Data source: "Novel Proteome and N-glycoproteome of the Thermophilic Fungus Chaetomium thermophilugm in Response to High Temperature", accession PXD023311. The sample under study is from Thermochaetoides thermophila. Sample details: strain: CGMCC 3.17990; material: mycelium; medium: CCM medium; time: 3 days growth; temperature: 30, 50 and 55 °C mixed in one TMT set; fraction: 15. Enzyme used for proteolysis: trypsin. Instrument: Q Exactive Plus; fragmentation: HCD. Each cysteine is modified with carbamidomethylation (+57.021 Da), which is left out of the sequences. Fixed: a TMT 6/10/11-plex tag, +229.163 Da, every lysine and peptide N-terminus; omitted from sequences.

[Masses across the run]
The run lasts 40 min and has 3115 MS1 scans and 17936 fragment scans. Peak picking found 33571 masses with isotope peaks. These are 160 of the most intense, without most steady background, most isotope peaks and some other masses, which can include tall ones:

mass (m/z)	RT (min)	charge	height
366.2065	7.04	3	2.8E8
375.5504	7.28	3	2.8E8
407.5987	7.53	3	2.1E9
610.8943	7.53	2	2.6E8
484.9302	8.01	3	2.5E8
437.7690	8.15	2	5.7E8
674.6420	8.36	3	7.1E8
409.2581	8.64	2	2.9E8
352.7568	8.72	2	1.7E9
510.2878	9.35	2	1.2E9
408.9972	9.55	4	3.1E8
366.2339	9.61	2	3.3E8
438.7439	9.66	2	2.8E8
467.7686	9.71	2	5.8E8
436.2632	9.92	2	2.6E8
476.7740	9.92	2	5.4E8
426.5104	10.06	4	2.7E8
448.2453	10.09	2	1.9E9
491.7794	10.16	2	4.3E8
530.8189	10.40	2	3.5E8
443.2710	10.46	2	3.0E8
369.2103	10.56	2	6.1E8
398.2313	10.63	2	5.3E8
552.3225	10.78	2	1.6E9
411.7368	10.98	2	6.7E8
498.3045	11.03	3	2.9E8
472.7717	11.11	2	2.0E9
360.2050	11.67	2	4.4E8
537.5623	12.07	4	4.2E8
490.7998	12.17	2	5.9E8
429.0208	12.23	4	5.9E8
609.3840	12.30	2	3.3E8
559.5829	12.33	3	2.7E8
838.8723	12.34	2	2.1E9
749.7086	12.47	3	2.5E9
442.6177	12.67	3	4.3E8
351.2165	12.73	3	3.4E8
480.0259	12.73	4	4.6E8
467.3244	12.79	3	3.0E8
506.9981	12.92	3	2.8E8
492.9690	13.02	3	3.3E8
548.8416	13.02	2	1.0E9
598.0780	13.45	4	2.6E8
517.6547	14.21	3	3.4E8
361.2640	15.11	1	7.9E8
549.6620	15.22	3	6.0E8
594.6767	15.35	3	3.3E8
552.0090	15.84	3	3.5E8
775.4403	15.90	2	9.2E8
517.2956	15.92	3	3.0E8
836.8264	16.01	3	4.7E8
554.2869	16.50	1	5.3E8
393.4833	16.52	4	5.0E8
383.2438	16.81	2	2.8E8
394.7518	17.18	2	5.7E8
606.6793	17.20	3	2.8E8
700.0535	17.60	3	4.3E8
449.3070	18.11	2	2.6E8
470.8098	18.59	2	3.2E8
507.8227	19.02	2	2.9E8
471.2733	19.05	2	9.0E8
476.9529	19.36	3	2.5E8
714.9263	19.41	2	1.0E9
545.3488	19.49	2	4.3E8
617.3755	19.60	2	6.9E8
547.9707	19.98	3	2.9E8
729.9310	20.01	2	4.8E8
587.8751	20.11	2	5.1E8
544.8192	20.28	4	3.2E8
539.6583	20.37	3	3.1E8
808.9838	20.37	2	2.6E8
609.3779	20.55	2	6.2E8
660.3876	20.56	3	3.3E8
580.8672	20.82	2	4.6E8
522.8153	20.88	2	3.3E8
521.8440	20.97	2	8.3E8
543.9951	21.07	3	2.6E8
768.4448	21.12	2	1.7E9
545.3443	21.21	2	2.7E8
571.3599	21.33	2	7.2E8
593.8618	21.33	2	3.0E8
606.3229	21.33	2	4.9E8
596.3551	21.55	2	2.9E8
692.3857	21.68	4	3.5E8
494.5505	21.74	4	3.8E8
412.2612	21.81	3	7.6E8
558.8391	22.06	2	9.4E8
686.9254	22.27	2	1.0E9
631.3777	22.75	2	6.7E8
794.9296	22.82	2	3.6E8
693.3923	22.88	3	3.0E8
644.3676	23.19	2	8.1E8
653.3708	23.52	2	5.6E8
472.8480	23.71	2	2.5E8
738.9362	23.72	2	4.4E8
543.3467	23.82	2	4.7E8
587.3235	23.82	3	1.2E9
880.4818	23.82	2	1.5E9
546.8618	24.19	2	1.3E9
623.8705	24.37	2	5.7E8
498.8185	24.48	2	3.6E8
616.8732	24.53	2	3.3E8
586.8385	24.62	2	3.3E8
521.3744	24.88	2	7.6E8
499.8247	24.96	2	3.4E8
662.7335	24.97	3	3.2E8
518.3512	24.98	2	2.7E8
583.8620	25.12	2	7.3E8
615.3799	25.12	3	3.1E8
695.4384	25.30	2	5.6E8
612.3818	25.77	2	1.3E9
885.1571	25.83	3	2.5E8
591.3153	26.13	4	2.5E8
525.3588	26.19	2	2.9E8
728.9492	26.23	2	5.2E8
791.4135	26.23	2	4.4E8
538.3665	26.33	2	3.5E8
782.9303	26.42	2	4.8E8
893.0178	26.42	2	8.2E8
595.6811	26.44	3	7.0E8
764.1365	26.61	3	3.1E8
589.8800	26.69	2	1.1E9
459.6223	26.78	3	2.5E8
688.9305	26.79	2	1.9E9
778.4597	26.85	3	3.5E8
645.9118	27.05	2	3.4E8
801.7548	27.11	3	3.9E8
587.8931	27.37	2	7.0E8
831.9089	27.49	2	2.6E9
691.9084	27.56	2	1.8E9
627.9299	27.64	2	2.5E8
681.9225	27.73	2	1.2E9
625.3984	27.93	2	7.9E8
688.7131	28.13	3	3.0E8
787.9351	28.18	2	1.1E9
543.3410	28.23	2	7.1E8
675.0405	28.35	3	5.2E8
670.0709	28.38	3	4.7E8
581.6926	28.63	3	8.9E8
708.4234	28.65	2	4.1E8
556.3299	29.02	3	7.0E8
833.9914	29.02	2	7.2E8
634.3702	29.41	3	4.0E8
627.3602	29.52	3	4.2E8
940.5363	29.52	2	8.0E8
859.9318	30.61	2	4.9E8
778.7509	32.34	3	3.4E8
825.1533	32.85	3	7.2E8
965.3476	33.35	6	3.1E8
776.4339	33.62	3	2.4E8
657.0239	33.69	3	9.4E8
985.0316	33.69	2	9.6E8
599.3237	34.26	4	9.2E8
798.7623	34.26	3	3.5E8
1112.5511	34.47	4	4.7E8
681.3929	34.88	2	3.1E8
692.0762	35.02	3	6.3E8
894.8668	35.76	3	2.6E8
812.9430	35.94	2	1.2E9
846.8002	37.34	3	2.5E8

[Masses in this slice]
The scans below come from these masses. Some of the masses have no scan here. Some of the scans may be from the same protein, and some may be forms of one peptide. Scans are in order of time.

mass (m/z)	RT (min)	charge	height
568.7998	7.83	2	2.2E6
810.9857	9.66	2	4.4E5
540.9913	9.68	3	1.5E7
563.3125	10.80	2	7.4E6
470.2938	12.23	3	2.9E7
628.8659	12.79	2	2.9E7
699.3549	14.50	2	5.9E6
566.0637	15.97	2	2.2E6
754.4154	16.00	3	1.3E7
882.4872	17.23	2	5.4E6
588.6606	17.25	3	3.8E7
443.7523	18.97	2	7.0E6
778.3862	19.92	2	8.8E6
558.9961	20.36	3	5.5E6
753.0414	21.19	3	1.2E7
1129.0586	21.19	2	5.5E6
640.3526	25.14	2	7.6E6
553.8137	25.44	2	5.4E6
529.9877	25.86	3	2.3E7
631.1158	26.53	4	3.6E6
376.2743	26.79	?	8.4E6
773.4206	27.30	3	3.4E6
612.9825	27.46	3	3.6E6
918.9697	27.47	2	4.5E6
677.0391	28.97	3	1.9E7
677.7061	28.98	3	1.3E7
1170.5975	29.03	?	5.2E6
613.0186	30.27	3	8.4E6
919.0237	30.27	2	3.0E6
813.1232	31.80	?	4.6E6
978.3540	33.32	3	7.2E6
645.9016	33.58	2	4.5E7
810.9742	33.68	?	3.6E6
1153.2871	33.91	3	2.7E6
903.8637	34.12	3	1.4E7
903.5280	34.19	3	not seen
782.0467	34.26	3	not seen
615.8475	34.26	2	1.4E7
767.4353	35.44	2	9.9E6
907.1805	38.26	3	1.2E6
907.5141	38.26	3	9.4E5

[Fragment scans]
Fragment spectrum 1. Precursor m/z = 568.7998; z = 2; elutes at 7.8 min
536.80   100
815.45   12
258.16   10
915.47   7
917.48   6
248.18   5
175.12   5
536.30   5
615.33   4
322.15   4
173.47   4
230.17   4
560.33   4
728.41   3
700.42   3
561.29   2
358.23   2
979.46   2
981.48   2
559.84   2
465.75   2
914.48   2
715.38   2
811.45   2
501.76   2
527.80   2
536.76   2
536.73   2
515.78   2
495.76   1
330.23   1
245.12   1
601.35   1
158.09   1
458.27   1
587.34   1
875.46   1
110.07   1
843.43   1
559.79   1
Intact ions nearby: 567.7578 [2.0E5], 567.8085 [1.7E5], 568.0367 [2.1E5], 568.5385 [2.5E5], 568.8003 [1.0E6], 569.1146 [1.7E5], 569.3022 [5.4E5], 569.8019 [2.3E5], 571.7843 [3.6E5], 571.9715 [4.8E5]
Likeliest peptide: QQELM(ox)SR
ID confidence: highly likely
Protein: Valine--tRNA ligase, mitochondrial (CTHT_0011860, G0S102, Chaetomium thermophilum)
Annotated peaks: 158.09 (y1-NH3), 175.12 (y1), 230.17 (whole tag), 245.12 (y2-NH3), 330.23 (a1), 358.23 (b1), 458.27 (y4-CH4SO), 536.80 (parent-CH4SO^2), 559.79 (parent-H2O^2), 587.34 (a3), 615.33 (b3), 700.42 (a4), 715.38 (y6-CH4SO), 728.41 (b4), 811.45 (b5-CH4SO), 875.46 (b5)

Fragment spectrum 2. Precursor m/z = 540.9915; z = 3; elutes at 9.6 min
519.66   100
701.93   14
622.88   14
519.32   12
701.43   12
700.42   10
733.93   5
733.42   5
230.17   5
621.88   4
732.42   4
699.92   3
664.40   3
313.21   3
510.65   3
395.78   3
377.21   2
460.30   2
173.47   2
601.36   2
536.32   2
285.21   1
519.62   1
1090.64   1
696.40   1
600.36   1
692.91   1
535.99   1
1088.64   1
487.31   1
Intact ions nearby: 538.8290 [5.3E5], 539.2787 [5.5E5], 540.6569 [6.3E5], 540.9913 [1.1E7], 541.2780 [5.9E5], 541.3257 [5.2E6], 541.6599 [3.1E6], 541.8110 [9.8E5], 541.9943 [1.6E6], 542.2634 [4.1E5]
Likeliest peptide: M(ox)PVEEGKK
ID confidence: highly likely
Protein: Valine--tRNA ligase, mitochondrial (CTHT_0011860, G0S102, Chaetomium thermophilum)
Annotated peaks: 230.17 (whole tag), 377.21 (b1), 395.78 (y3^2), 460.30 (y4^2), 519.66 (parent-CH4SO^3), 622.88 (y7^2)

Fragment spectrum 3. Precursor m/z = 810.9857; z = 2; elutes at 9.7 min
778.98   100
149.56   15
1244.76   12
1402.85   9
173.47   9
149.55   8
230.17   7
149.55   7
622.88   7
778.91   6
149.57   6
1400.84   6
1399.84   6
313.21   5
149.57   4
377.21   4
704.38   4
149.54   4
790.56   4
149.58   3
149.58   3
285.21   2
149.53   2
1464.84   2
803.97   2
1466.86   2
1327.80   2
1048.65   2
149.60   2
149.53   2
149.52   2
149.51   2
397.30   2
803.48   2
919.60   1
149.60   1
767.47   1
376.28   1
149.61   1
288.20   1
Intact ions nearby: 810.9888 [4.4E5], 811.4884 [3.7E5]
Likeliest peptide: M(ox)PVEEGKK
ID confidence: highly likely
Protein: Valine--tRNA ligase, mitochondrial (CTHT_0011860, G0S102, Chaetomium thermophilum)
Annotated peaks: 230.17 (whole tag), 376.28 (y1), 377.21 (b1), 622.88 (y7^2), 778.98 (parent-CH4SO^2), 790.56 (y3), 919.60 (y4), 1048.65 (y5), 1244.76 (y7)

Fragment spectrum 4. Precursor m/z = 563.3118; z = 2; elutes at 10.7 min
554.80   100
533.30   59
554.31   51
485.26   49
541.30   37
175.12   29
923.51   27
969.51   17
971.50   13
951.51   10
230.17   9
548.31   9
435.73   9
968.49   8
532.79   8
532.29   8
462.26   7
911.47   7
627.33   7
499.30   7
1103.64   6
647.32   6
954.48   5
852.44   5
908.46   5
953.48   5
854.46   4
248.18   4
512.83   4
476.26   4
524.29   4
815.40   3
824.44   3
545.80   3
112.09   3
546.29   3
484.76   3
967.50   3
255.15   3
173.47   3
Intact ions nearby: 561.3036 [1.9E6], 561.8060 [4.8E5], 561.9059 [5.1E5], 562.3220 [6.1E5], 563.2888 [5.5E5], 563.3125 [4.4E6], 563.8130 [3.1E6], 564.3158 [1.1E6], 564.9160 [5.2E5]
Likeliest peptide: GPQDLNPR
ID confidence: highly likely
Protein: Serine-threonine protein kinase-like protein (CTHT_0071600, G0SFP5, Chaetomium thermophilum)
Annotated peaks: 112.09 (Imm-R-NH3), 175.12 (y1), 230.17 (whole tag), 255.15 (y2-NH3), 499.30 (y4), 554.31 (parent-H2O^2), 554.80 (parent-NH3^2), 627.33 (b4), 854.46 (b6), 923.51 (a7), 951.51 (b7)

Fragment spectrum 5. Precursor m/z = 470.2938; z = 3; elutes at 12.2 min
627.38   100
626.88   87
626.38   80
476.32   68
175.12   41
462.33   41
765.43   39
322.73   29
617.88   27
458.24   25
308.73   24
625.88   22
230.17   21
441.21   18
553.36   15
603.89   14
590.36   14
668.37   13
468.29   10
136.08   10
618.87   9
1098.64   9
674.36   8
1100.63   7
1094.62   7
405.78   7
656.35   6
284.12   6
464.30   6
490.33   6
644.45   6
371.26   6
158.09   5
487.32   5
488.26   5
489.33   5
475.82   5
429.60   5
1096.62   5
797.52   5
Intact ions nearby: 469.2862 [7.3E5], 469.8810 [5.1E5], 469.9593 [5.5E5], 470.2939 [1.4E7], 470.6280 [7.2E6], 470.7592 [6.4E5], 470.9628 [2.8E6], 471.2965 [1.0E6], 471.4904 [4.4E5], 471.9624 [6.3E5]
Likeliest peptide: GKPPLPGER
ID confidence: almost certain
Protein: Small ribosomal subunit protein mS29 (CTHT_0057250, G0SCH5, Chaetomium thermophilum)
Annotated peaks: 158.09 (y1-NH3), 175.12 (y1), 230.17 (whole tag), 284.12 (int. PGE), 322.73 (b2^2), 371.26 (b3^2), 441.21 (y4-NH3), 458.24 (y4), 476.32 (b5^2), 553.36 (b7^2), 617.88 (b8^2), 644.45 (b2), 668.37 (y6), 765.43 (y7)

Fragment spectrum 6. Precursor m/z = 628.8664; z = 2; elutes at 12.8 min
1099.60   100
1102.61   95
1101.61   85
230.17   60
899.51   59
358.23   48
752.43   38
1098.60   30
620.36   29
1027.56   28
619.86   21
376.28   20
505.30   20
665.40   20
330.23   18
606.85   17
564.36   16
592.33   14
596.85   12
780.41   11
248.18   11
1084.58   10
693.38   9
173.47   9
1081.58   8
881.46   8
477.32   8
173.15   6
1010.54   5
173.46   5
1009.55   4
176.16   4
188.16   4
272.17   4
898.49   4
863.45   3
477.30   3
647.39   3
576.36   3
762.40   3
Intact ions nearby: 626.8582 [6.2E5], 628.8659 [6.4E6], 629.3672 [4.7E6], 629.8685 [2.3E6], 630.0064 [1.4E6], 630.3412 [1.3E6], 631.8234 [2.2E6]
Likeliest peptide: QFSTSTK
ID confidence: almost certain
Protein: Valine--tRNA ligase, mitochondrial (CTHT_0011860, G0S102, Chaetomium thermophilum)
Annotated peaks: 230.17 (whole tag), 330.23 (a1), 358.23 (b1), 376.28 (y1), 477.30 (a2), 477.32 (y2), 505.30 (b2), 564.36 (y3), 592.33 (b3), 619.86 (parent-H2O^2), 620.36 (parent-NH3^2), 647.39 (y4-H2O), 665.40 (y4), 693.38 (b4), 752.43 (y5), 762.40 (b5-H2O), 780.41 (b5), 863.45 (b6-H2O), 881.46 (b6), 899.51 (y6)

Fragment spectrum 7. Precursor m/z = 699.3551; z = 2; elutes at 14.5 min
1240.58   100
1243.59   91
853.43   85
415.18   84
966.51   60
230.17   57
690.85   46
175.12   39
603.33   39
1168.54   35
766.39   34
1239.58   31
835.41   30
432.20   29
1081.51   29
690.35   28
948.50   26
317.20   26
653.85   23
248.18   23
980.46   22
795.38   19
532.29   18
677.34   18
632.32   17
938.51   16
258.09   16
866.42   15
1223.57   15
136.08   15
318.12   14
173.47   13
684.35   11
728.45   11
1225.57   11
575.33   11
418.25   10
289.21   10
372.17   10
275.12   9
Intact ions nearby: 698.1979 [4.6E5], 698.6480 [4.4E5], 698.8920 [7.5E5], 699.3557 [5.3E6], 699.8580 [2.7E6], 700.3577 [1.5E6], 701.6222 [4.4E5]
Likeliest peptide: STNAYSLPCR
ID confidence: almost certain
Protein: Macro domain-containing protein (CTHT_0030920, G0S469, Chaetomium thermophilum)
Annotated peaks: 136.08 (Imm-Y), 175.12 (y1), 230.17 (whole tag), 258.09 (int. PC), 289.21 (a1), 317.20 (b1), 318.12 (y2-NH3), 415.18 (y3-NH3), 418.25 (b2), 432.20 (y3), 532.29 (b3), 575.33 (a4), 603.33 (b4), 632.32 (y5), 690.35 (parent-H2O^2), 690.85 (parent-NH3^2), 766.39 (b5), 795.38 (y6), 835.41 (b6-H2O), 853.43 (b6), 866.42 (y7), 938.51 (a7), 948.50 (b7-H2O), 966.51 (b7), 980.46 (y8), 1081.51 (y9)

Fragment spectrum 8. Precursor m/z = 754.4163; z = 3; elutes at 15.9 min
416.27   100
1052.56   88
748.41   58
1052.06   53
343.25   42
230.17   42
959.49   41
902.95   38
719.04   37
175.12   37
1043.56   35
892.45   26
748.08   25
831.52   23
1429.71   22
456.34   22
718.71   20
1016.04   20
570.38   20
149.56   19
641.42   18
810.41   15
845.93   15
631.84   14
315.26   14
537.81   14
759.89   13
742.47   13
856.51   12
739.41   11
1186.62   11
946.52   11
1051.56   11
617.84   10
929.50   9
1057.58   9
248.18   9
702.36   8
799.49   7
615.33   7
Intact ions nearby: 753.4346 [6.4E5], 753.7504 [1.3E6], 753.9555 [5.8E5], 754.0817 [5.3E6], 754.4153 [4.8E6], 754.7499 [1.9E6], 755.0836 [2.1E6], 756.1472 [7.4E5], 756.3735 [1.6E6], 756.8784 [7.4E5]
Likeliest peptide: LINATGGSNEQDGKLER via the M+1 peak
ID confidence: almost certain
Protein: NEDD8-activating enzyme E1 regulatory subunit (CTHT_0033830, G0S5W2, Chaetomium thermophilum)
Annotated peaks: 175.12 (y1), 230.17 (whole tag), 315.26 (a1), 343.25 (b1), 416.27 (y5^2), 456.34 (b2), 537.81 (y7^2), 570.38 (b3), 641.42 (b4), 742.47 (b5), 748.08 (parent-H2O^3), 748.41 (parent-NH3^3), 759.89 (y12^2), 799.49 (b6), 810.41 (y13^2), 831.52 (y5), 845.93 (y14^2), 856.51 (b7), 902.95 (y15^2), 959.49 (y16^2), 1043.56 (b16^2), 1057.58 (b9), 1186.62 (b10), 1429.71 (b12)

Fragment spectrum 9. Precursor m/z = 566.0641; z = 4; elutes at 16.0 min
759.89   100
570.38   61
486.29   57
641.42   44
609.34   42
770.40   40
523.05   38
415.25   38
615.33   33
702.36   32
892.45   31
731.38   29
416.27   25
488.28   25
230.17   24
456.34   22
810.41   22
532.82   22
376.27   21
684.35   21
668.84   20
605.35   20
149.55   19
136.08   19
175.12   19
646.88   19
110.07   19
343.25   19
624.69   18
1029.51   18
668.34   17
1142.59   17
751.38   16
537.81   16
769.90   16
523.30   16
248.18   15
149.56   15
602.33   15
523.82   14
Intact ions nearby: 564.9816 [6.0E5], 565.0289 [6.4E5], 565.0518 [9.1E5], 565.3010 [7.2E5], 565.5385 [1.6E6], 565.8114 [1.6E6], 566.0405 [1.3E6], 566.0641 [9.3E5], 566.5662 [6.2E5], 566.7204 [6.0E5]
Likeliest peptide: LINATGGSNEQDGKLER via the M+1 peak
ID confidence: almost certain
Protein: NEDD8-activating enzyme E1 regulatory subunit (CTHT_0033830, G0S5W2, Chaetomium thermophilum)
Annotated peaks: 175.12 (y1), 230.17 (whole tag), 343.25 (b1), 416.27 (y5^2), 456.34 (b2), 537.81 (y7^2), 570.38 (b3), 602.33 (y8^2), 641.42 (b4), 731.38 (y11^2), 751.38 (y12-NH3^2), 759.89 (y12^2), 810.41 (y13^2)

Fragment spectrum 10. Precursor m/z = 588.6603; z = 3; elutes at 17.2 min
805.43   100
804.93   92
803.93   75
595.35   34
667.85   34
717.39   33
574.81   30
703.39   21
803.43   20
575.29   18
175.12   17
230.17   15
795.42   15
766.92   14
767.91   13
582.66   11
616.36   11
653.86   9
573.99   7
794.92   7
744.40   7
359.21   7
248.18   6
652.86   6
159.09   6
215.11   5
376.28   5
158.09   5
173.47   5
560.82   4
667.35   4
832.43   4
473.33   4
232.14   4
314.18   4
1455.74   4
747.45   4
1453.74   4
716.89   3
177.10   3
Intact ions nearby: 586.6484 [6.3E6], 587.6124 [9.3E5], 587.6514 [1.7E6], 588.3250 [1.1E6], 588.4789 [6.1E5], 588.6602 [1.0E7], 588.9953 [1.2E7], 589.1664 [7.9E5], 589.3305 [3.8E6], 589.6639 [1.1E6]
Likeliest peptide: ETDKSEWVVGR
ID confidence: almost certain
Protein: Valine--tRNA ligase, mitochondrial (CTHT_0011860, G0S102, Chaetomium thermophilum)
Annotated peaks: 158.09 (y1-NH3), 159.09 (Imm-W), 175.12 (y1), 215.11 (y2-NH3), 230.17 (whole tag), 232.14 (y2), 314.18 (y3-NH3), 359.21 (b1), 574.81 (b6^2), 575.29 (b3), 582.66 (parent-H2O^3), 595.35 (y8^2), 616.36 (y5), 652.86 (y9^2), 667.85 (b7^2), 703.39 (y10^2), 717.39 (b8^2), 766.92 (b9^2), 832.43 (y7)

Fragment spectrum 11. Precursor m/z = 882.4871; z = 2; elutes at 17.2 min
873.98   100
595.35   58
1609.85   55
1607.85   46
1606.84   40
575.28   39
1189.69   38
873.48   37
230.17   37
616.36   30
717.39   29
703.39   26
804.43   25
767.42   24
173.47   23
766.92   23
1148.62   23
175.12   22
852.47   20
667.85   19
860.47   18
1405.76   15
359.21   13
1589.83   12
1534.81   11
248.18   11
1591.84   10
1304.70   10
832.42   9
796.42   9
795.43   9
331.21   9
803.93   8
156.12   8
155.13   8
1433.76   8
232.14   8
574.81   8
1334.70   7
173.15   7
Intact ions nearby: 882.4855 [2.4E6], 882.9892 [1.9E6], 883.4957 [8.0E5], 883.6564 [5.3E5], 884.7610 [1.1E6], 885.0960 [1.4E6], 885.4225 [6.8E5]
Same neutral mass as scan 10, at another charge and at about the same time. Recurring here: that scan's b8^2, b9^2, y1, y2, y5, y7, y8^2 and y10^2.
Likeliest peptide: ETDKSEWVVGR
ID confidence: almost certain
Protein: Valine--tRNA ligase, mitochondrial (CTHT_0011860, G0S102, Chaetomium thermophilum)
Annotated peaks: 175.12 (y1), 230.17 (whole tag), 232.14 (y2), 331.21 (y3), 359.21 (b1), 574.81 (b6^2), 575.28 (b3), 595.35 (y8^2), 616.36 (y5), 667.85 (b7^2), 703.39 (y10^2), 717.39 (b8^2), 766.92 (b9^2), 767.42 (b9^2 iso1), 795.43 (b10^2), 832.42 (y7), 873.48 (parent-H2O^2), 873.98 (parent-NH3^2), 1148.62 (b6), 1189.69 (y8), 1304.70 (y9), 1334.70 (b7), 1405.76 (y10), 1433.76 (b8)

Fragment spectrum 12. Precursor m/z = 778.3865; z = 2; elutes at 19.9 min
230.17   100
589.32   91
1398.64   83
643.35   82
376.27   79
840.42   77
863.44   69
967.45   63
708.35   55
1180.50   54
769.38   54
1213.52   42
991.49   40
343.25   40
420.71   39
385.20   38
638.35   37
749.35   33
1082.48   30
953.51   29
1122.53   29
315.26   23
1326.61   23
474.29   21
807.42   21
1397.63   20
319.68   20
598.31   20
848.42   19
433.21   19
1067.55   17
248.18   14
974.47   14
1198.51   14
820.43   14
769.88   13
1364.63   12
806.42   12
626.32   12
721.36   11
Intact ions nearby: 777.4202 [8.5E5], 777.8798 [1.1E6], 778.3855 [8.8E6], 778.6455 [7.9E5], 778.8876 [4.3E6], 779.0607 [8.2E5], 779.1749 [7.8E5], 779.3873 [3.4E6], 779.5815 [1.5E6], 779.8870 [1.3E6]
Likeliest peptide: LMDCVGCDK
ID confidence: almost certain
Protein: Endoplasmic oxidoreductin-1 (CTHT_0058530, G0SCV7, Chaetomium thermophilum)
Annotated peaks: 230.17 (whole tag), 315.26 (a1), 343.25 (b1), 376.27 (y1), 474.29 (b2), 589.32 (b3), 708.35 (y4), 721.36 (a4), 749.35 (b4), 769.38 (parent-H2O^2), 769.88 (parent-NH3^2), 807.42 (y5), 820.43 (a5), 848.42 (b5), 967.45 (y6), 1082.48 (y7), 1180.50 (b8), 1213.52 (y8)

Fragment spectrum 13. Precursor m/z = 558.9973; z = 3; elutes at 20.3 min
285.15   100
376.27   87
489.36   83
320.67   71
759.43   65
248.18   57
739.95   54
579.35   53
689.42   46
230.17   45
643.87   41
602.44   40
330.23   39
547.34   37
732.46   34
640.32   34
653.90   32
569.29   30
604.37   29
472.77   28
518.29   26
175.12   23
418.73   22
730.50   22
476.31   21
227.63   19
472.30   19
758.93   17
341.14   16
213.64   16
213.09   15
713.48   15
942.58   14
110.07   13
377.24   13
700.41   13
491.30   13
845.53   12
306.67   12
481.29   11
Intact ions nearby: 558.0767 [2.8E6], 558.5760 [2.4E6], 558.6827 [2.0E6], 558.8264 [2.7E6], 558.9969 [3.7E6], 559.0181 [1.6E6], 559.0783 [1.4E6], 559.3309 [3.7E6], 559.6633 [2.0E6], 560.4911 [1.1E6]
Likeliest peptide: LKNEVDELTR
ID confidence: highly likely
Protein: Putative calcium ion binding protein (CTHT_0015240, G0S1Y0, Chaetomium thermophilum)
Annotated peaks: 175.12 (y1), 230.17 (whole tag), 472.30 (b4^2), 518.29 (y4), 579.35 (b6^2), 643.87 (b7^2), 700.41 (b8^2)

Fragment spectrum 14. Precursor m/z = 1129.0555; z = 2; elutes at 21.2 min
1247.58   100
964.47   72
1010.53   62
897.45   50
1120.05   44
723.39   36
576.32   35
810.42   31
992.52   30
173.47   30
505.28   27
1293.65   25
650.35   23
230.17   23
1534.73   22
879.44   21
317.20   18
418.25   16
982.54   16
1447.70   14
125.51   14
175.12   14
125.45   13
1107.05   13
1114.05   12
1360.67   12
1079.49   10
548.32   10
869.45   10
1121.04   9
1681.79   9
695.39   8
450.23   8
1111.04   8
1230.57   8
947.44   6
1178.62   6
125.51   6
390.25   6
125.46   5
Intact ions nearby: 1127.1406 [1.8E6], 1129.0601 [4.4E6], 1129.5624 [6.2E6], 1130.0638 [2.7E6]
Likeliest peptide: STSAFSSLPADNAESLSTSR
ID confidence: almost certain
Protein: Putative calcium ion binding protein (CTHT_0015240, G0S1Y0, Chaetomium thermophilum)
Annotated peaks: 175.12 (y1), 230.17 (whole tag), 317.20 (b1), 390.25 (a2), 418.25 (b2), 450.23 (y4), 505.28 (b3), 548.32 (a4), 576.32 (b4), 650.35 (y6), 695.39 (a5), 723.39 (b5), 810.42 (b6), 869.45 (a7), 879.44 (b7-H2O), 897.45 (b7), 947.44 (y9-NH3), 964.47 (y9), 982.54 (a8), 992.52 (b8-H2O), 1010.53 (b8), 1079.49 (y10), 1120.05 (parent-H2O^2), 1178.62 (b10), 1247.58 (y12), 1293.65 (b11), 1360.67 (y13), 1447.70 (y14), 1534.73 (y15), 1681.79 (y16)

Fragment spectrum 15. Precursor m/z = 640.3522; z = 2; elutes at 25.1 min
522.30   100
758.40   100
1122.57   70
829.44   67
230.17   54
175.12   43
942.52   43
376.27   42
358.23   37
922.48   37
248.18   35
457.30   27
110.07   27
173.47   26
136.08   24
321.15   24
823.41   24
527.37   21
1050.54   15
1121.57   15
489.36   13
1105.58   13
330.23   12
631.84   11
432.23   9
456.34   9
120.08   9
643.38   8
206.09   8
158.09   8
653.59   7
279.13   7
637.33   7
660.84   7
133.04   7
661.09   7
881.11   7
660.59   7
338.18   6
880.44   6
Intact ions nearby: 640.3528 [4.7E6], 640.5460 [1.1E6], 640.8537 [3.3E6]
Likeliest peptide: QVWDAIYR
ID confidence: almost certain
Protein: Endoplasmic oxidoreductin-1 (CTHT_0058530, G0SCV7, Chaetomium thermophilum)
Annotated peaks: 136.08 (Imm-Y), 158.09 (y1-NH3), 175.12 (y1), 230.17 (whole tag), 321.15 (y2-NH3), 330.23 (a1), 338.18 (y2), 358.23 (b1), 457.30 (b2), 522.30 (y4), 631.84 (parent-NH3^2), 637.33 (y5), 643.38 (b3), 758.40 (b4), 823.41 (y6), 829.44 (b5), 922.48 (y7), 942.52 (b6)

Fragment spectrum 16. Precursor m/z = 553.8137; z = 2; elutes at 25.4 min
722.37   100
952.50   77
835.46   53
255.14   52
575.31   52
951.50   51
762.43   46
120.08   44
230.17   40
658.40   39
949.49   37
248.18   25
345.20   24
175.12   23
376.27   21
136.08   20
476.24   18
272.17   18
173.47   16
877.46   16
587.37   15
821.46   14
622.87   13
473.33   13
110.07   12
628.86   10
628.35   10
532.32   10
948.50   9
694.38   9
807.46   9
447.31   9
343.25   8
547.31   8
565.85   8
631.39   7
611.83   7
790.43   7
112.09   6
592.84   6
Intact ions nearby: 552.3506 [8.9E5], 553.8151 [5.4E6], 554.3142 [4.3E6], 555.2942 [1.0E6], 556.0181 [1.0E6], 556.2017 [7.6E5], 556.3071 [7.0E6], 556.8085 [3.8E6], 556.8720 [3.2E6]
Likeliest peptide: DMVFLPR
ID confidence: almost certain
Protein: Fatty acid desaturase domain-containing protein (CTHT_0000240, G0RXS7, Chaetomium thermophilum)
Annotated peaks: 112.09 (Imm-R-NH3), 120.08 (Imm-F), 175.12 (y1), 230.17 (whole tag), 255.14 (y2-NH3), 272.17 (y2), 345.20 (b1), 476.24 (b2), 532.32 (y4), 547.31 (a3), 575.31 (b3), 631.39 (y5), 694.38 (a4), 722.37 (b4), 762.43 (y6), 807.46 (a5), 835.46 (b5)

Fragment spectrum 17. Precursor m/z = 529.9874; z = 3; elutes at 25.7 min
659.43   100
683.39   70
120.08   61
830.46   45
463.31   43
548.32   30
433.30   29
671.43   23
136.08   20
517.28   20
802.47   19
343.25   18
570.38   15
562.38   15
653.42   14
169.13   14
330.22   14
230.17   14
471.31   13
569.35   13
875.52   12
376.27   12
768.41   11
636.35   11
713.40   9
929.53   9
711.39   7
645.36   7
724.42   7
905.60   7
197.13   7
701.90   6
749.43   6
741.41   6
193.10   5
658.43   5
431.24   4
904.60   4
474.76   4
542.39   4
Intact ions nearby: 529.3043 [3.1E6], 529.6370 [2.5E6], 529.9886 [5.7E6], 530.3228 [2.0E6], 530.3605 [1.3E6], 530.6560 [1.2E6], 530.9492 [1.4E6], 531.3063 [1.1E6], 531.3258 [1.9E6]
Likeliest peptide: LPENFVPVSK
ID confidence: almost certain
Protein: Valine--tRNA ligase, mitochondrial (CTHT_0011860, G0S102, Chaetomium thermophilum)
Annotated peaks: 120.08 (Imm-F), 169.13 (int. VP-CO), 197.13 (int. VP), 230.17 (whole tag), 330.22 (y4^2), 343.25 (b1), 376.27 (y1), 463.31 (y2), 562.38 (y3), 569.35 (b3), 659.43 (y4), 683.39 (b4), 802.47 (a5), 830.46 (b5), 929.53 (b6)

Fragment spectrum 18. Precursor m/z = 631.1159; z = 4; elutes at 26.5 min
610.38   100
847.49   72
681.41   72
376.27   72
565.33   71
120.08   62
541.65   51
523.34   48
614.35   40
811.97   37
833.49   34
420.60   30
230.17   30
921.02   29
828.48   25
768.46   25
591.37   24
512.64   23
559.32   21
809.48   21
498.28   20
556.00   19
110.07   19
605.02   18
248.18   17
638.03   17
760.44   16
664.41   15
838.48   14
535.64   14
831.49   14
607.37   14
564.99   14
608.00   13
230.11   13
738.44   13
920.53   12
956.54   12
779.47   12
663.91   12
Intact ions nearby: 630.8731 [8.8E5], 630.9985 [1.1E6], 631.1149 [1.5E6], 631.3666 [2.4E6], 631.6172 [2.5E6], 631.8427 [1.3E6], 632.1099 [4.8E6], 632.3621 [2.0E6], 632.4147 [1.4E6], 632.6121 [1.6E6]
Likeliest peptide: KAKEDFESAFASFK
ID confidence: almost certain
Protein: Putative calcium ion binding protein (CTHT_0015240, G0S1Y0, Chaetomium thermophilum)
Annotated peaks: 120.08 (Imm-F), 230.17 (whole tag), 376.27 (y1), 420.60 (b5^3), 512.64 (b7^3), 523.34 (y2), 541.65 (b8^3), 565.33 (b9^3), 610.38 (y3), 614.35 (b10^3), 638.03 (b11^3), 681.41 (y4), 768.46 (b7^2), 811.97 (b8^2), 828.48 (y5), 838.48 (b9-H2O^2), 847.49 (b9^2), 921.02 (b10^2), 956.54 (b11^2)

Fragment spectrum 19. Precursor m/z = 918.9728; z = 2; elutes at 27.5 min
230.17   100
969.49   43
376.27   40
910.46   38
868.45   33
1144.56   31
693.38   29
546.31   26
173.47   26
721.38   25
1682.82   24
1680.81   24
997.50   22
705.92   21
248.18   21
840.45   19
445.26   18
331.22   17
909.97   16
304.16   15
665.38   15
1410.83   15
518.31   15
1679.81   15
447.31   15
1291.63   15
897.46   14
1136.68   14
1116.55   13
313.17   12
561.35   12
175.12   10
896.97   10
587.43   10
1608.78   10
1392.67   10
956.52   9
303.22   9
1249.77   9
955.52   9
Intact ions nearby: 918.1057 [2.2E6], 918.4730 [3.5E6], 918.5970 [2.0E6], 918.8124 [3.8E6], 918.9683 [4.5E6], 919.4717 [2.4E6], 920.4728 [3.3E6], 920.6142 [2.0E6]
Likeliest peptide: TNTFFEFCNAK
ID confidence: almost certain
Protein: ATP-dependent RNA helicase (CTHT_0000650, G0RYU9, Chaetomium thermophilum)
Annotated peaks: 230.17 (whole tag), 303.22 (a1), 331.22 (b1), 376.27 (y1), 445.26 (b2), 447.31 (y2), 518.31 (a3), 546.31 (b3), 561.35 (y3), 665.38 (a4), 693.38 (b4), 721.38 (y4), 840.45 (b5), 868.45 (y5), 909.97 (parent-H2O^2), 910.46 (parent-NH3^2), 969.49 (b6), 997.50 (y6), 1116.55 (b7), 1144.56 (y7), 1291.63 (y8)

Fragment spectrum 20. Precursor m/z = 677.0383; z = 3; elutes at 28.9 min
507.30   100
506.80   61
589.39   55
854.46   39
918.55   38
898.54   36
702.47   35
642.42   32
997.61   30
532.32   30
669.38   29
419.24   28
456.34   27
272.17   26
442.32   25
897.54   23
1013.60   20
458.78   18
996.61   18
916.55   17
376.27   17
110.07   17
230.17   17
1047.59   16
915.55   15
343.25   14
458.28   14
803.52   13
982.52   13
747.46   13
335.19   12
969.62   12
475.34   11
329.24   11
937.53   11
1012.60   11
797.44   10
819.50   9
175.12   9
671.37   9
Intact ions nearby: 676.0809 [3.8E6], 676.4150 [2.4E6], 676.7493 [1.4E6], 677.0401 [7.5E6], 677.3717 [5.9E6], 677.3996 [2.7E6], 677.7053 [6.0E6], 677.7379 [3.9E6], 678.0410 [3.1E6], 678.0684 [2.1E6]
Likeliest peptide: VLFLTDEQGQHLFPR
ID confidence: almost certain
Protein: Importin N-terminal domain-containing protein (CTHT_0061850, G0SFF4, Chaetomium thermophilum)
Annotated peaks: 110.07 (Imm-H), 175.12 (y1), 230.17 (whole tag), 272.17 (y2), 329.24 (b1), 335.19 (y5^2), 419.24 (y3), 442.32 (b2), 532.32 (y4), 589.39 (b3), 669.38 (y5), 671.37 (parent-NH3^3), 702.47 (b4), 797.44 (y6), 803.52 (b5), 854.46 (y7), 918.55 (b6), 982.52 (y8), 1047.59 (b7)

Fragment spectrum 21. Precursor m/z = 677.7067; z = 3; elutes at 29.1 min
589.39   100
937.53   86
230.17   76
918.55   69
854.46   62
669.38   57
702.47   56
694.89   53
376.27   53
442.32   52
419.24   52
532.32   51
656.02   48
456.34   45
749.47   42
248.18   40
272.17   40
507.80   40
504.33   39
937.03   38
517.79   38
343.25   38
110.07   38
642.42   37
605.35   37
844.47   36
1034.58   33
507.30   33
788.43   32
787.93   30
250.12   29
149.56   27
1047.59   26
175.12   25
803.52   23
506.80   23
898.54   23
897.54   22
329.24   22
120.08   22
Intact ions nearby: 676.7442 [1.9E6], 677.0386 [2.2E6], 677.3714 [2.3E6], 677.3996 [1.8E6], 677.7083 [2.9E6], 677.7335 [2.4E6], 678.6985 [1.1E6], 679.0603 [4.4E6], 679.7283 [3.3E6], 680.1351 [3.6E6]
Likeliest peptide: VLFLTDEQGQHLFPR via the M+2 peak
ID confidence: almost certain
Protein: Importin N-terminal domain-containing protein (CTHT_0061850, G0SFF4, Chaetomium thermophilum)
Annotated peaks: 110.07 (Imm-H), 120.08 (Imm-F), 175.12 (y1), 230.17 (whole tag), 272.17 (y2), 329.24 (b1), 419.24 (y3), 442.32 (b2), 532.32 (y4), 589.39 (b3), 669.38 (y5), 702.47 (b4), 803.52 (b5), 854.46 (y7), 918.55 (b6), 1047.59 (b7)

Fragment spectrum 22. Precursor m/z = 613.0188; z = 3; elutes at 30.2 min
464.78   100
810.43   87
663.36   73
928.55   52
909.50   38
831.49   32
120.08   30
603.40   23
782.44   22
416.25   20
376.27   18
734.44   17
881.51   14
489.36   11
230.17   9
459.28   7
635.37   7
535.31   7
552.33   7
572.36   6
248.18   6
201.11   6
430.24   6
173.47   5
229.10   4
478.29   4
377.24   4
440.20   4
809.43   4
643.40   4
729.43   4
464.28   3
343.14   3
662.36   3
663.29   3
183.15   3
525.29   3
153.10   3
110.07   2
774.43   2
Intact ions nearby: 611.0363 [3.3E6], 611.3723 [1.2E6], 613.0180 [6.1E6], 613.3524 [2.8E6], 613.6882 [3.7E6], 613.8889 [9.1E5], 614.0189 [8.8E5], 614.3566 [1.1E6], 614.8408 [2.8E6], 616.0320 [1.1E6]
Likeliest peptide: FTGQFVPPMNLK
ID confidence: almost certain
Protein: Serine-threonine protein kinase-like protein (CTHT_0071600, G0SFP5, Chaetomium thermophilum)
Annotated peaks: 120.08 (Imm-F), 201.11 (int. PM-CO), 229.10 (int. PM), 230.17 (whole tag), 343.14 (int. PMN), 376.27 (y1), 377.24 (b1), 416.25 (y5^2), 440.20 (int. PPMN), 464.78 (y6^2), 478.29 (b2), 489.36 (y2), 535.31 (b3), 603.40 (y3), 635.37 (a4), 663.36 (b4), 734.44 (y4), 782.44 (a5), 810.43 (b5), 831.49 (y5), 881.51 (a6), 909.50 (b6), 928.55 (y6)

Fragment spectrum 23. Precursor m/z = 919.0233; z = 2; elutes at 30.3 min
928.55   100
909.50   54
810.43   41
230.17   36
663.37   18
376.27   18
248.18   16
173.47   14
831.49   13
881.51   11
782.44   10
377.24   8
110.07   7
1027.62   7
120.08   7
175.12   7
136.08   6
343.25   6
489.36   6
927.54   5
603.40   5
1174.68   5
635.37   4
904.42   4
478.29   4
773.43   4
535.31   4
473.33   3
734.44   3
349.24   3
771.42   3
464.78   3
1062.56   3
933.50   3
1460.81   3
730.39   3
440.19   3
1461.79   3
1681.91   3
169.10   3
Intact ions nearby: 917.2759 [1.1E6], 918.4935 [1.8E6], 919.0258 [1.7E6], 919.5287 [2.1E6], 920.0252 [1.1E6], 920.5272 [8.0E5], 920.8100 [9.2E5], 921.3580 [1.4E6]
The same neutral mass as scan 22, in a different charge state and at about the same time. Recurring here: scan 22's b6, y1, y2, y3, y4, y5, y6 and y6^2.
Likeliest peptide: FTGQFVPPMNLK
ID confidence: almost certain
Protein: Serine-threonine protein kinase-like protein (CTHT_0071600, G0SFP5, Chaetomium thermophilum)
Annotated peaks: 120.08 (Imm-F), 230.17 (whole tag), 349.24 (a1), 376.27 (y1), 377.24 (b1), 440.19 (int. PPMN), 464.78 (y6^2), 478.29 (b2), 489.36 (y2), 535.31 (b3), 603.40 (y3), 635.37 (a4), 663.37 (b4), 734.44 (y4), 782.44 (a5), 810.43 (b5), 831.49 (y5), 881.51 (a6), 909.50 (b6), 928.55 (y6), 1027.62 (y7), 1174.68 (y8), 1460.81 (y11)

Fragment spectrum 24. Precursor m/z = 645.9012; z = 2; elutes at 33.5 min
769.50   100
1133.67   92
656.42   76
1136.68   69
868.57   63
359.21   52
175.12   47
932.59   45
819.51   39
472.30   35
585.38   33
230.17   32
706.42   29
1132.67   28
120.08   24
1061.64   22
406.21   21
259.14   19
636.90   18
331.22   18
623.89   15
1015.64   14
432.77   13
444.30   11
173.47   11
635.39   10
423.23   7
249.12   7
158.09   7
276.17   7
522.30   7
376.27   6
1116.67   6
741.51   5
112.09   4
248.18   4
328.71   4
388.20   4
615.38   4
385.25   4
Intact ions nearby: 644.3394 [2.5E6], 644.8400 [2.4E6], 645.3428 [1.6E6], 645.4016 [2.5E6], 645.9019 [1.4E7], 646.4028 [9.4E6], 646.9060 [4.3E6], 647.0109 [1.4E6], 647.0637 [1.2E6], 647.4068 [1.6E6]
Likeliest peptide: EIIALVFTR
ID confidence: almost certain
Protein: Importin N-terminal domain-containing protein (CTHT_0061850, G0SFF4, Chaetomium thermophilum)
Annotated peaks: 112.09 (Imm-R-NH3), 120.08 (Imm-F), 158.09 (y1-NH3), 175.12 (y1), 230.17 (whole tag), 249.12 (int. FT), 259.14 (y2-NH3), 276.17 (y2), 331.22 (a1), 359.21 (b1), 406.21 (y3-NH3), 423.23 (y3), 444.30 (a2), 472.30 (b2), 522.30 (y4), 585.38 (b3), 635.39 (y5), 636.90 (parent-H2O^2), 656.42 (b4), 706.42 (y6), 741.51 (a5), 769.50 (b5), 819.51 (y7), 868.57 (b6), 932.59 (y8), 1015.64 (b7)

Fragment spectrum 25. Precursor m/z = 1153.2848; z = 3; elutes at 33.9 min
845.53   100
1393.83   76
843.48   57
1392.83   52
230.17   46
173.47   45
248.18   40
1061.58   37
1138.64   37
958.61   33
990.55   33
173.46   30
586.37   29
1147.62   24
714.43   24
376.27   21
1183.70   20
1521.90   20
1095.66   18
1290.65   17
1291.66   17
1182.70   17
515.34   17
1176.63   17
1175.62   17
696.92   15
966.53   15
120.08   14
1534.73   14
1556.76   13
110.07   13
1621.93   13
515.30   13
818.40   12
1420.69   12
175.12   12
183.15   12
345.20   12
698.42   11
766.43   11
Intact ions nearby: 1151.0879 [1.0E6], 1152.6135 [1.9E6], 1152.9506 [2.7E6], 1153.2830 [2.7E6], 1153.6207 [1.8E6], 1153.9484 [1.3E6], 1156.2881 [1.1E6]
Likeliest peptide: LTAAQEFANDENTSLTGAPLSHLPIYLALR via the M+2 peak
ID confidence: highly likely
Close rivals: LTAAQEFANDEN(deam)TSLTGAPLSHLPIYLALR via the M+1 peak (less likely)
The extra dalton could be deamidation or an isotope peak.
Protein: NEDD8-activating enzyme E1 regulatory subunit (CTHT_0033830, G0S5W2, Chaetomium thermophilum)
Annotated peaks (first sequence): 110.07 (Imm-H), 120.08 (Imm-F), 175.12 (y1), 230.17 (whole tag), 515.34 (b3), 586.37 (b4), 696.92 (y12^2), 714.43 (b5), 843.48 (b6), 845.53 (y7), 958.61 (y8), 990.55 (b7), 1061.58 (b8), 1095.66 (y9), 1147.62 (a9), 1175.62 (b9), 1176.63 (b9 iso1), 1182.70 (y10), 1183.70 (y10 iso1), 1290.65 (b10), 1291.66 (b10 iso1), 1392.83 (y12), 1393.83 (y12 iso1), 1621.93 (y15)

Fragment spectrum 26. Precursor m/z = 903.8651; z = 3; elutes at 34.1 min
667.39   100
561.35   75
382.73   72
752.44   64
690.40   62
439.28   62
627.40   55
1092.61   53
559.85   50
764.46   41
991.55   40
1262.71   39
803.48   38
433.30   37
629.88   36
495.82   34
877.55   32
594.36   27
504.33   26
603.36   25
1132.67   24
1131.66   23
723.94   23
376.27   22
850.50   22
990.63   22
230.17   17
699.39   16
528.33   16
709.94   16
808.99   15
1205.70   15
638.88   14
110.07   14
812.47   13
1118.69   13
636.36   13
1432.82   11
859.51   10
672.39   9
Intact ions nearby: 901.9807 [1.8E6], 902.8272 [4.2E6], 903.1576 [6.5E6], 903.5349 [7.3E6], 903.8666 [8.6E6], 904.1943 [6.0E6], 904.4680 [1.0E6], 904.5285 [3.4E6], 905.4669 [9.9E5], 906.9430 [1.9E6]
Likeliest peptide: AQVVHLLQSAGLGLTSTLEGAGK via the M+1 peak
ID confidence: almost certain
Protein: Ribosomal protein (CTHT_0034790, G0S6G0, Chaetomium thermophilum)
Annotated peaks: 110.07 (Imm-H), 230.17 (whole tag), 376.27 (y1), 382.73 (b5^2), 433.30 (y2), 439.28 (b6^2), 495.82 (b7^2), 504.33 (y3), 528.33 (b3), 559.85 (b8^2), 561.35 (y4), 594.36 (b9-H2O^2), 603.36 (b9^2), 627.40 (b4), 629.88 (b10-H2O^2), 638.88 (b10^2), 667.39 (b11^2), 672.39 (y5-H2O), 690.40 (y5), 723.94 (b12^2), 752.44 (b13^2), 764.46 (b5), 803.48 (y6), 808.99 (b14^2), 850.50 (b15-H2O^2), 859.51 (b15^2), 877.55 (b6), 990.63 (b7), 1092.61 (y9), 1118.69 (b8), 1131.66 (y21-H2O^2), 1262.71 (y11), 1432.82 (y13)

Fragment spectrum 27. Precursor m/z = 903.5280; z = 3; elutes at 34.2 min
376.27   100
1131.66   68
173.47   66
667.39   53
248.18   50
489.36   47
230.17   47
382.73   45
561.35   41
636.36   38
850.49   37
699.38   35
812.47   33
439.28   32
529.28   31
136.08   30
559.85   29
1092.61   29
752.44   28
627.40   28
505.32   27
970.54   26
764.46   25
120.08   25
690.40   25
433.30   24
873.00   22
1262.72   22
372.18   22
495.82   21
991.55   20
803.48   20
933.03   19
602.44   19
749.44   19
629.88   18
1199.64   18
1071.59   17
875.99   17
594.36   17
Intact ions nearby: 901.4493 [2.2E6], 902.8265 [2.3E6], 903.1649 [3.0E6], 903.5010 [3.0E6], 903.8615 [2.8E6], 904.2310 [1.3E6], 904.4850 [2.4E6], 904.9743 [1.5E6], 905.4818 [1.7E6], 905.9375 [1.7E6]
Likeliest peptide: AQVVHLLQSAGLGLTSTLEGAGK
ID confidence: almost certain
Protein: Ribosomal protein (CTHT_0034790, G0S6G0, Chaetomium thermophilum)
Annotated peaks: 230.17 (whole tag), 376.27 (y1), 382.73 (b5^2), 433.30 (y2), 439.28 (b6^2), 495.82 (b7^2), 559.85 (b8^2), 561.35 (y4), 594.36 (b9-H2O^2), 627.40 (b4), 629.88 (b10-H2O^2), 667.39 (b11^2), 690.40 (y5), 752.44 (b13^2), 764.46 (b5), 803.48 (y6), 991.55 (y8), 1092.61 (y9), 1262.72 (y11)

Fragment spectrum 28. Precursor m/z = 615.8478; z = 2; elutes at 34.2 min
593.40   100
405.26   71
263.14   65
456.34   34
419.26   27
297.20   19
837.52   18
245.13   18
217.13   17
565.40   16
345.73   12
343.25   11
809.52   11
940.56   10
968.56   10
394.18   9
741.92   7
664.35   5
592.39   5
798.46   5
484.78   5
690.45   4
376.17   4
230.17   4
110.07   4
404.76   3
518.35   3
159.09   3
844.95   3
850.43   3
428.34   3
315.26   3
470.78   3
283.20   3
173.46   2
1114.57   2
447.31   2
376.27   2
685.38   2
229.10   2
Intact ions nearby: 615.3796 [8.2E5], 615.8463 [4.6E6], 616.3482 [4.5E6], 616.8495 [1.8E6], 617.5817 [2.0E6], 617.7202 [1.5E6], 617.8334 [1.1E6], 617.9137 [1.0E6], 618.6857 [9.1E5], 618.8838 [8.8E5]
Likeliest peptide: LLHPFMPF
ID confidence: almost certain
Protein: Valine--tRNA ligase, mitochondrial (CTHT_0011860, G0S102, Chaetomium thermophilum)
Annotated peaks: 110.07 (Imm-H), 229.10 (int. MP), 230.17 (whole tag), 245.13 (y2-H2O), 263.14 (y2), 315.26 (a1), 343.25 (b1), 345.73 (b4^2), 376.17 (y3-H2O), 394.18 (y3), 419.26 (b5^2), 428.34 (a2), 456.34 (b2), 484.78 (b6^2), 565.40 (a3), 593.40 (b3), 690.45 (b4), 809.52 (a5), 837.52 (b5), 940.56 (a6), 968.56 (b6)

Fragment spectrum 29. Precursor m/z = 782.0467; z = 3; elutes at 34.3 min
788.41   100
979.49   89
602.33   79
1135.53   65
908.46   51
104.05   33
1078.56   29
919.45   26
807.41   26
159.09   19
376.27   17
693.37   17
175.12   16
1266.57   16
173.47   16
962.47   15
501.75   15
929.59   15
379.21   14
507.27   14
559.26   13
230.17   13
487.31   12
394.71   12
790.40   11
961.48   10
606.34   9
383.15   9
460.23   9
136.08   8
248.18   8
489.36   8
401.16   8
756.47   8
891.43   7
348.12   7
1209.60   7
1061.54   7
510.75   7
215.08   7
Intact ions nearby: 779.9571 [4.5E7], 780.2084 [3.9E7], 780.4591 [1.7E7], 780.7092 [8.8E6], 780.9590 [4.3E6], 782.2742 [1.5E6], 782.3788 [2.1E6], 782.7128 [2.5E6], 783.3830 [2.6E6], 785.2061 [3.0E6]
Likeliest peptide: SVADWMTDMVATNSVQGFR
ID confidence: almost certain
Protein: AB hydrolase-1 domain-containing protein (CTHT_0007740, G0RYS6, Chaetomium thermophilum)
Annotated peaks: 104.05 (Imm-M), 159.09 (Imm-W), 175.12 (y1), 230.17 (whole tag), 348.12 (int. MTD), 379.21 (y3), 487.31 (b3), 507.27 (y4), 602.33 (b4), 606.34 (y5), 693.37 (y6), 788.41 (b5), 807.41 (y7), 891.43 (y8-NH3), 908.46 (y8), 919.45 (b6), 961.48 (y9-H2O), 962.47 (y9-NH3), 979.49 (y9), 1061.54 (y10-NH3), 1078.56 (y10), 1135.53 (b8), 1209.60 (y11), 1266.57 (b9)

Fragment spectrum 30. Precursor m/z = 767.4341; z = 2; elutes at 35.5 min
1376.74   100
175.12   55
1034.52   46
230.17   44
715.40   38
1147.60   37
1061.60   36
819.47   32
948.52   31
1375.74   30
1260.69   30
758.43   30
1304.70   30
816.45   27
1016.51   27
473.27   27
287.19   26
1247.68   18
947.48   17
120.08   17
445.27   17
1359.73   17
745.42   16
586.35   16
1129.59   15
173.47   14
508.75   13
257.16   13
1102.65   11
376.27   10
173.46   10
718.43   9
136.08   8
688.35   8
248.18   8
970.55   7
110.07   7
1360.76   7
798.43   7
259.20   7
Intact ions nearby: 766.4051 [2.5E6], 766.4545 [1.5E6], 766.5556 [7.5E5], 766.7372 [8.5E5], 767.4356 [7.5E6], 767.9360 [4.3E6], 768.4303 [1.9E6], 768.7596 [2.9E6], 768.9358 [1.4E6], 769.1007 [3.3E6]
Likeliest peptide: GWLETMSLLVR
ID confidence: almost certain
Protein: Importin N-terminal domain-containing protein (CTHT_0061850, G0SFF4, Chaetomium thermophilum)
Annotated peaks: 175.12 (y1), 230.17 (whole tag), 257.16 (y2-NH3), 259.20 (a1), 287.19 (b1), 445.27 (a2), 473.27 (b2), 586.35 (b3), 715.40 (b4), 718.43 (y6), 758.43 (parent-H2O^2), 798.43 (b5-H2O), 816.45 (b5), 819.47 (y7), 947.48 (b6), 948.52 (y8), 1016.51 (b7-H2O), 1034.52 (b7), 1061.60 (y9), 1129.59 (b8-H2O), 1147.60 (b8), 1247.68 (y10), 1260.69 (b9)

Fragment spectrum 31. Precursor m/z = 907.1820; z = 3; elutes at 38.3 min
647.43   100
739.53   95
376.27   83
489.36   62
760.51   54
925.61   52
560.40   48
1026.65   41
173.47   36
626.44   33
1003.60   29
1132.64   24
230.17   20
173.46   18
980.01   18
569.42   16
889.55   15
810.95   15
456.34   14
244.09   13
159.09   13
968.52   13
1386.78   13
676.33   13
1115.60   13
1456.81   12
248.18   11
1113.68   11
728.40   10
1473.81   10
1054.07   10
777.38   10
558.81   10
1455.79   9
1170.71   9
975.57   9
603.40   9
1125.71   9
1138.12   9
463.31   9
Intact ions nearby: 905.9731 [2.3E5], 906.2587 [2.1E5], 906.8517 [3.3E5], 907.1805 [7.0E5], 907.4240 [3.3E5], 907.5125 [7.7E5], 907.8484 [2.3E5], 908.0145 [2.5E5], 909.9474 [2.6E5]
Likeliest peptide: LLLGIWTSGTDSIENELSALK via the M+1 peak
ID confidence: almost certain
Protein: Uncharacterized protein (CTHT_0071830, G0SFR4, Chaetomium thermophilum)
Annotated peaks: 159.09 (Imm-W), 230.17 (whole tag), 244.09 (int. EN), 376.27 (y1), 456.34 (b2), 489.36 (y2), 560.40 (y3), 569.42 (b3), 626.44 (b4), 647.43 (y4), 739.53 (b5), 760.51 (y5), 889.55 (y6), 925.61 (b6), 1003.60 (y7), 1026.65 (b7), 1113.68 (b8), 1115.60 (y8-NH3), 1132.64 (y8), 1170.71 (b9), 1386.78 (b11), 1455.79 (b12-H2O), 1456.81 (b12-H2O iso1), 1473.81 (b12)

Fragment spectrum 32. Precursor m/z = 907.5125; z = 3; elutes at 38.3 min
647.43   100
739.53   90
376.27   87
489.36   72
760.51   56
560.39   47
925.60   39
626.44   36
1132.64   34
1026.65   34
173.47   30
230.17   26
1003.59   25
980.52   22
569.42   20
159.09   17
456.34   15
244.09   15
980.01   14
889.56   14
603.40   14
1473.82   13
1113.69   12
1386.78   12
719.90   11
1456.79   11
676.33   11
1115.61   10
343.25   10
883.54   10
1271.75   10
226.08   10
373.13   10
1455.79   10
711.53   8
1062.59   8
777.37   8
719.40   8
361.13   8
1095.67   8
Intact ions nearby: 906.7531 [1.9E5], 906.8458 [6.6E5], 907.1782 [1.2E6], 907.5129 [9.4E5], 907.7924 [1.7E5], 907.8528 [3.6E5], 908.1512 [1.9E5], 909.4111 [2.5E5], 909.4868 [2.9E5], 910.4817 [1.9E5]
Likeliest peptide: LLLGIWTSGTDSIENELSALK via the M+2 peak
ID confidence: almost certain
Protein: Uncharacterized protein (CTHT_0071830, G0SFR4, Chaetomium thermophilum)
Annotated peaks: 159.09 (Imm-W), 226.08 (int. EN-H2O), 230.17 (whole tag), 244.09 (int. EN), 343.25 (b1), 361.13 (int. SGTD), 373.13 (int. ENE), 376.27 (y1), 456.34 (b2), 489.36 (y2), 560.39 (y3), 569.42 (b3), 626.44 (b4), 647.43 (y4), 711.53 (a5), 739.53 (b5), 760.51 (y5), 889.56 (y6), 925.60 (b6), 1003.59 (y7), 1026.65 (b7), 1095.67 (b8-H2O), 1113.69 (b8), 1115.61 (y8-NH3), 1132.64 (y8), 1271.75 (b10), 1386.78 (b11), 1455.79 (b12-H2O), 1456.79 (b12-H2O iso1), 1473.82 (b12)

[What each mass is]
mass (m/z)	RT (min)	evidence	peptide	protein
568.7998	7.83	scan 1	QQELM(ox)SR	Valine--tRNA ligase, mitochondrial (G0S102)
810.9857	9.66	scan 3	M(ox)PVEEGKK	Valine--tRNA ligase, mitochondrial (G0S102)
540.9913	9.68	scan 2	M(ox)PVEEGKK	Valine--tRNA ligase, mitochondrial (G0S102)
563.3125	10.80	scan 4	GPQDLNPR	Serine-threonine protein kinase-like protein (G0SFP5)
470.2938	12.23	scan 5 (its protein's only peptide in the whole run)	GKPPLPGER	Small ribosomal subunit protein mS29 (G0SCH5) (rests on one peptide)
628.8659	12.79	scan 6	QFSTSTK	Valine--tRNA ligase, mitochondrial (G0S102)
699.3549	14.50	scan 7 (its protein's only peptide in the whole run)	STNAYSLPCR	Macro domain-containing protein (G0S469) (rests on one peptide)
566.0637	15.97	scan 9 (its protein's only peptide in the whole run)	LINATGGSNEQDGKLER via the M+1 peak	NEDD8-activating enzyme E1 regulatory subunit (G0S5W2) (rests on one peptide)
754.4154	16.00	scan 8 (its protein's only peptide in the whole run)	LINATGGSNEQDGKLER via the M+1 peak	NEDD8-activating enzyme E1 regulatory subunit (G0S5W2) (rests on one peptide)
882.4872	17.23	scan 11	ETDKSEWVVGR	Valine--tRNA ligase, mitochondrial (G0S102)
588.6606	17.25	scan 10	ETDKSEWVVGR	Valine--tRNA ligase, mitochondrial (G0S102)
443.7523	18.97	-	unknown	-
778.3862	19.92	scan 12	LMDCVGCDK	Endoplasmic oxidoreductin-1 (G0SCV7)
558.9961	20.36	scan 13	LKNEVDELTR	Putative calcium ion binding protein (G0S1Y0)
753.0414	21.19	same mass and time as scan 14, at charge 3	STSAFSSLPADNAESLSTSR	Putative calcium ion binding protein (G0S1Y0)
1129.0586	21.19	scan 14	STSAFSSLPADNAESLSTSR	Putative calcium ion binding protein (G0S1Y0)
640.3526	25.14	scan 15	QVWDAIYR	Endoplasmic oxidoreductin-1 (G0SCV7)
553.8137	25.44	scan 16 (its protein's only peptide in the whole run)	DMVFLPR	Fatty acid desaturase domain-containing protein (G0RXS7) (rests on one peptide)
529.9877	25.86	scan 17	LPENFVPVSK	Valine--tRNA ligase, mitochondrial (G0S102)
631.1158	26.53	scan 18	KAKEDFESAFASFK	Putative calcium ion binding protein (G0S1Y0)
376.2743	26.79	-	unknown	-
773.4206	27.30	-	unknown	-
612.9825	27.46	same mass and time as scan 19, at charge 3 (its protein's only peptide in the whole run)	TNTFFEFCNAK	ATP-dependent RNA helicase (G0RYU9) (rests on one peptide)
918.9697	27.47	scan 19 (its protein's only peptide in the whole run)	TNTFFEFCNAK	ATP-dependent RNA helicase (G0RYU9) (rests on one peptide)
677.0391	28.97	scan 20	VLFLTDEQGQHLFPR	Importin N-terminal domain-containing protein (G0SFF4)
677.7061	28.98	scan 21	VLFLTDEQGQHLFPR via the M+2 peak	Importin N-terminal domain-containing protein (G0SFF4)
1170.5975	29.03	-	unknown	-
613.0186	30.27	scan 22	FTGQFVPPMNLK	Serine-threonine protein kinase-like protein (G0SFP5)
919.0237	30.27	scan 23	FTGQFVPPMNLK	Serine-threonine protein kinase-like protein (G0SFP5)
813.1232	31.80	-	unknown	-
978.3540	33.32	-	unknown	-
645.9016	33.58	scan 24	EIIALVFTR	Importin N-terminal domain-containing protein (G0SFF4)
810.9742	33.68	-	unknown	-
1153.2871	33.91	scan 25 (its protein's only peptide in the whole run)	LTAAQEFANDENTSLTGAPLSHLPIYLALR via the M+2 peak	NEDD8-activating enzyme E1 regulatory subunit (G0S5W2) (rests on one peptide)
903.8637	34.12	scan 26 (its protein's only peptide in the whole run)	AQVVHLLQSAGLGLTSTLEGAGK via the M+1 peak	Ribosomal protein (G0S6G0) (rests on one peptide)
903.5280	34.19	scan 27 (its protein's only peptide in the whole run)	AQVVHLLQSAGLGLTSTLEGAGK	Ribosomal protein (G0S6G0) (rests on one peptide)
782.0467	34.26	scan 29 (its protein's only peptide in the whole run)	SVADWMTDMVATNSVQGFR	AB hydrolase-1 domain-containing protein (G0RYS6) (rests on one peptide)
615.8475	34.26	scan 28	LLHPFMPF	Valine--tRNA ligase, mitochondrial (G0S102)
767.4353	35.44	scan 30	GWLETMSLLVR	Importin N-terminal domain-containing protein (G0SFF4)
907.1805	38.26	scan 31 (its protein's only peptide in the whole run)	LLLGIWTSGTDSIENELSALK via the M+1 peak	Uncharacterized protein (G0SFR4) (rests on one peptide)
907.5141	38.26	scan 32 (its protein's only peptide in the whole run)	LLLGIWTSGTDSIENELSALK via the M+2 peak	Uncharacterized protein (G0SFR4) (rests on one peptide)

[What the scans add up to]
- Scans 1, 2, 3, 6, 10, 11, 17 and 28: 6 peptides of Valine--tRNA ligase, mitochondrial (CTHT_0011860, G0S102, Chaetomium thermophilum). These scans cover residues 116-123, 514-524, 729-738, 770-776, 823-830 and 986-992 of its 1037 residues.
- Scans 4, 22 and 23: 2 peptides of Serine-threonine protein kinase-like protein (CTHT_0071600, G0SFP5, Chaetomium thermophilum). These scans cover residues 335-342 and 766-777 of its 1016 residues.
- Scans 8, 9 and 25: 2 peptides of NEDD8-activating enzyme E1 regulatory subunit (CTHT_0033830, G0S5W2, Chaetomium thermophilum). These scans cover residues 399-415 and 418-447 of its 537 residues.
- Scans 12 and 15: 2 peptides of Endoplasmic oxidoreductin-1 (CTHT_0058530, G0SCV7, Chaetomium thermophilum). These scans cover residues 210-217 and 417-425 of its 630 residues.
- Scans 13, 14 and 18: 3 peptides of Putative calcium ion binding protein (CTHT_0015240, G0S1Y0, Chaetomium thermophilum). These scans cover residues 680-689, 804-823 and 893-906 of its 1274 residues.
- Scans 20, 21, 24 and 30: 3 peptides of Importin N-terminal domain-containing protein (CTHT_0061850, G0SFF4, Chaetomium thermophilum). These scans cover residues 202-212, 520-534 and 758-766 of its 958 residues.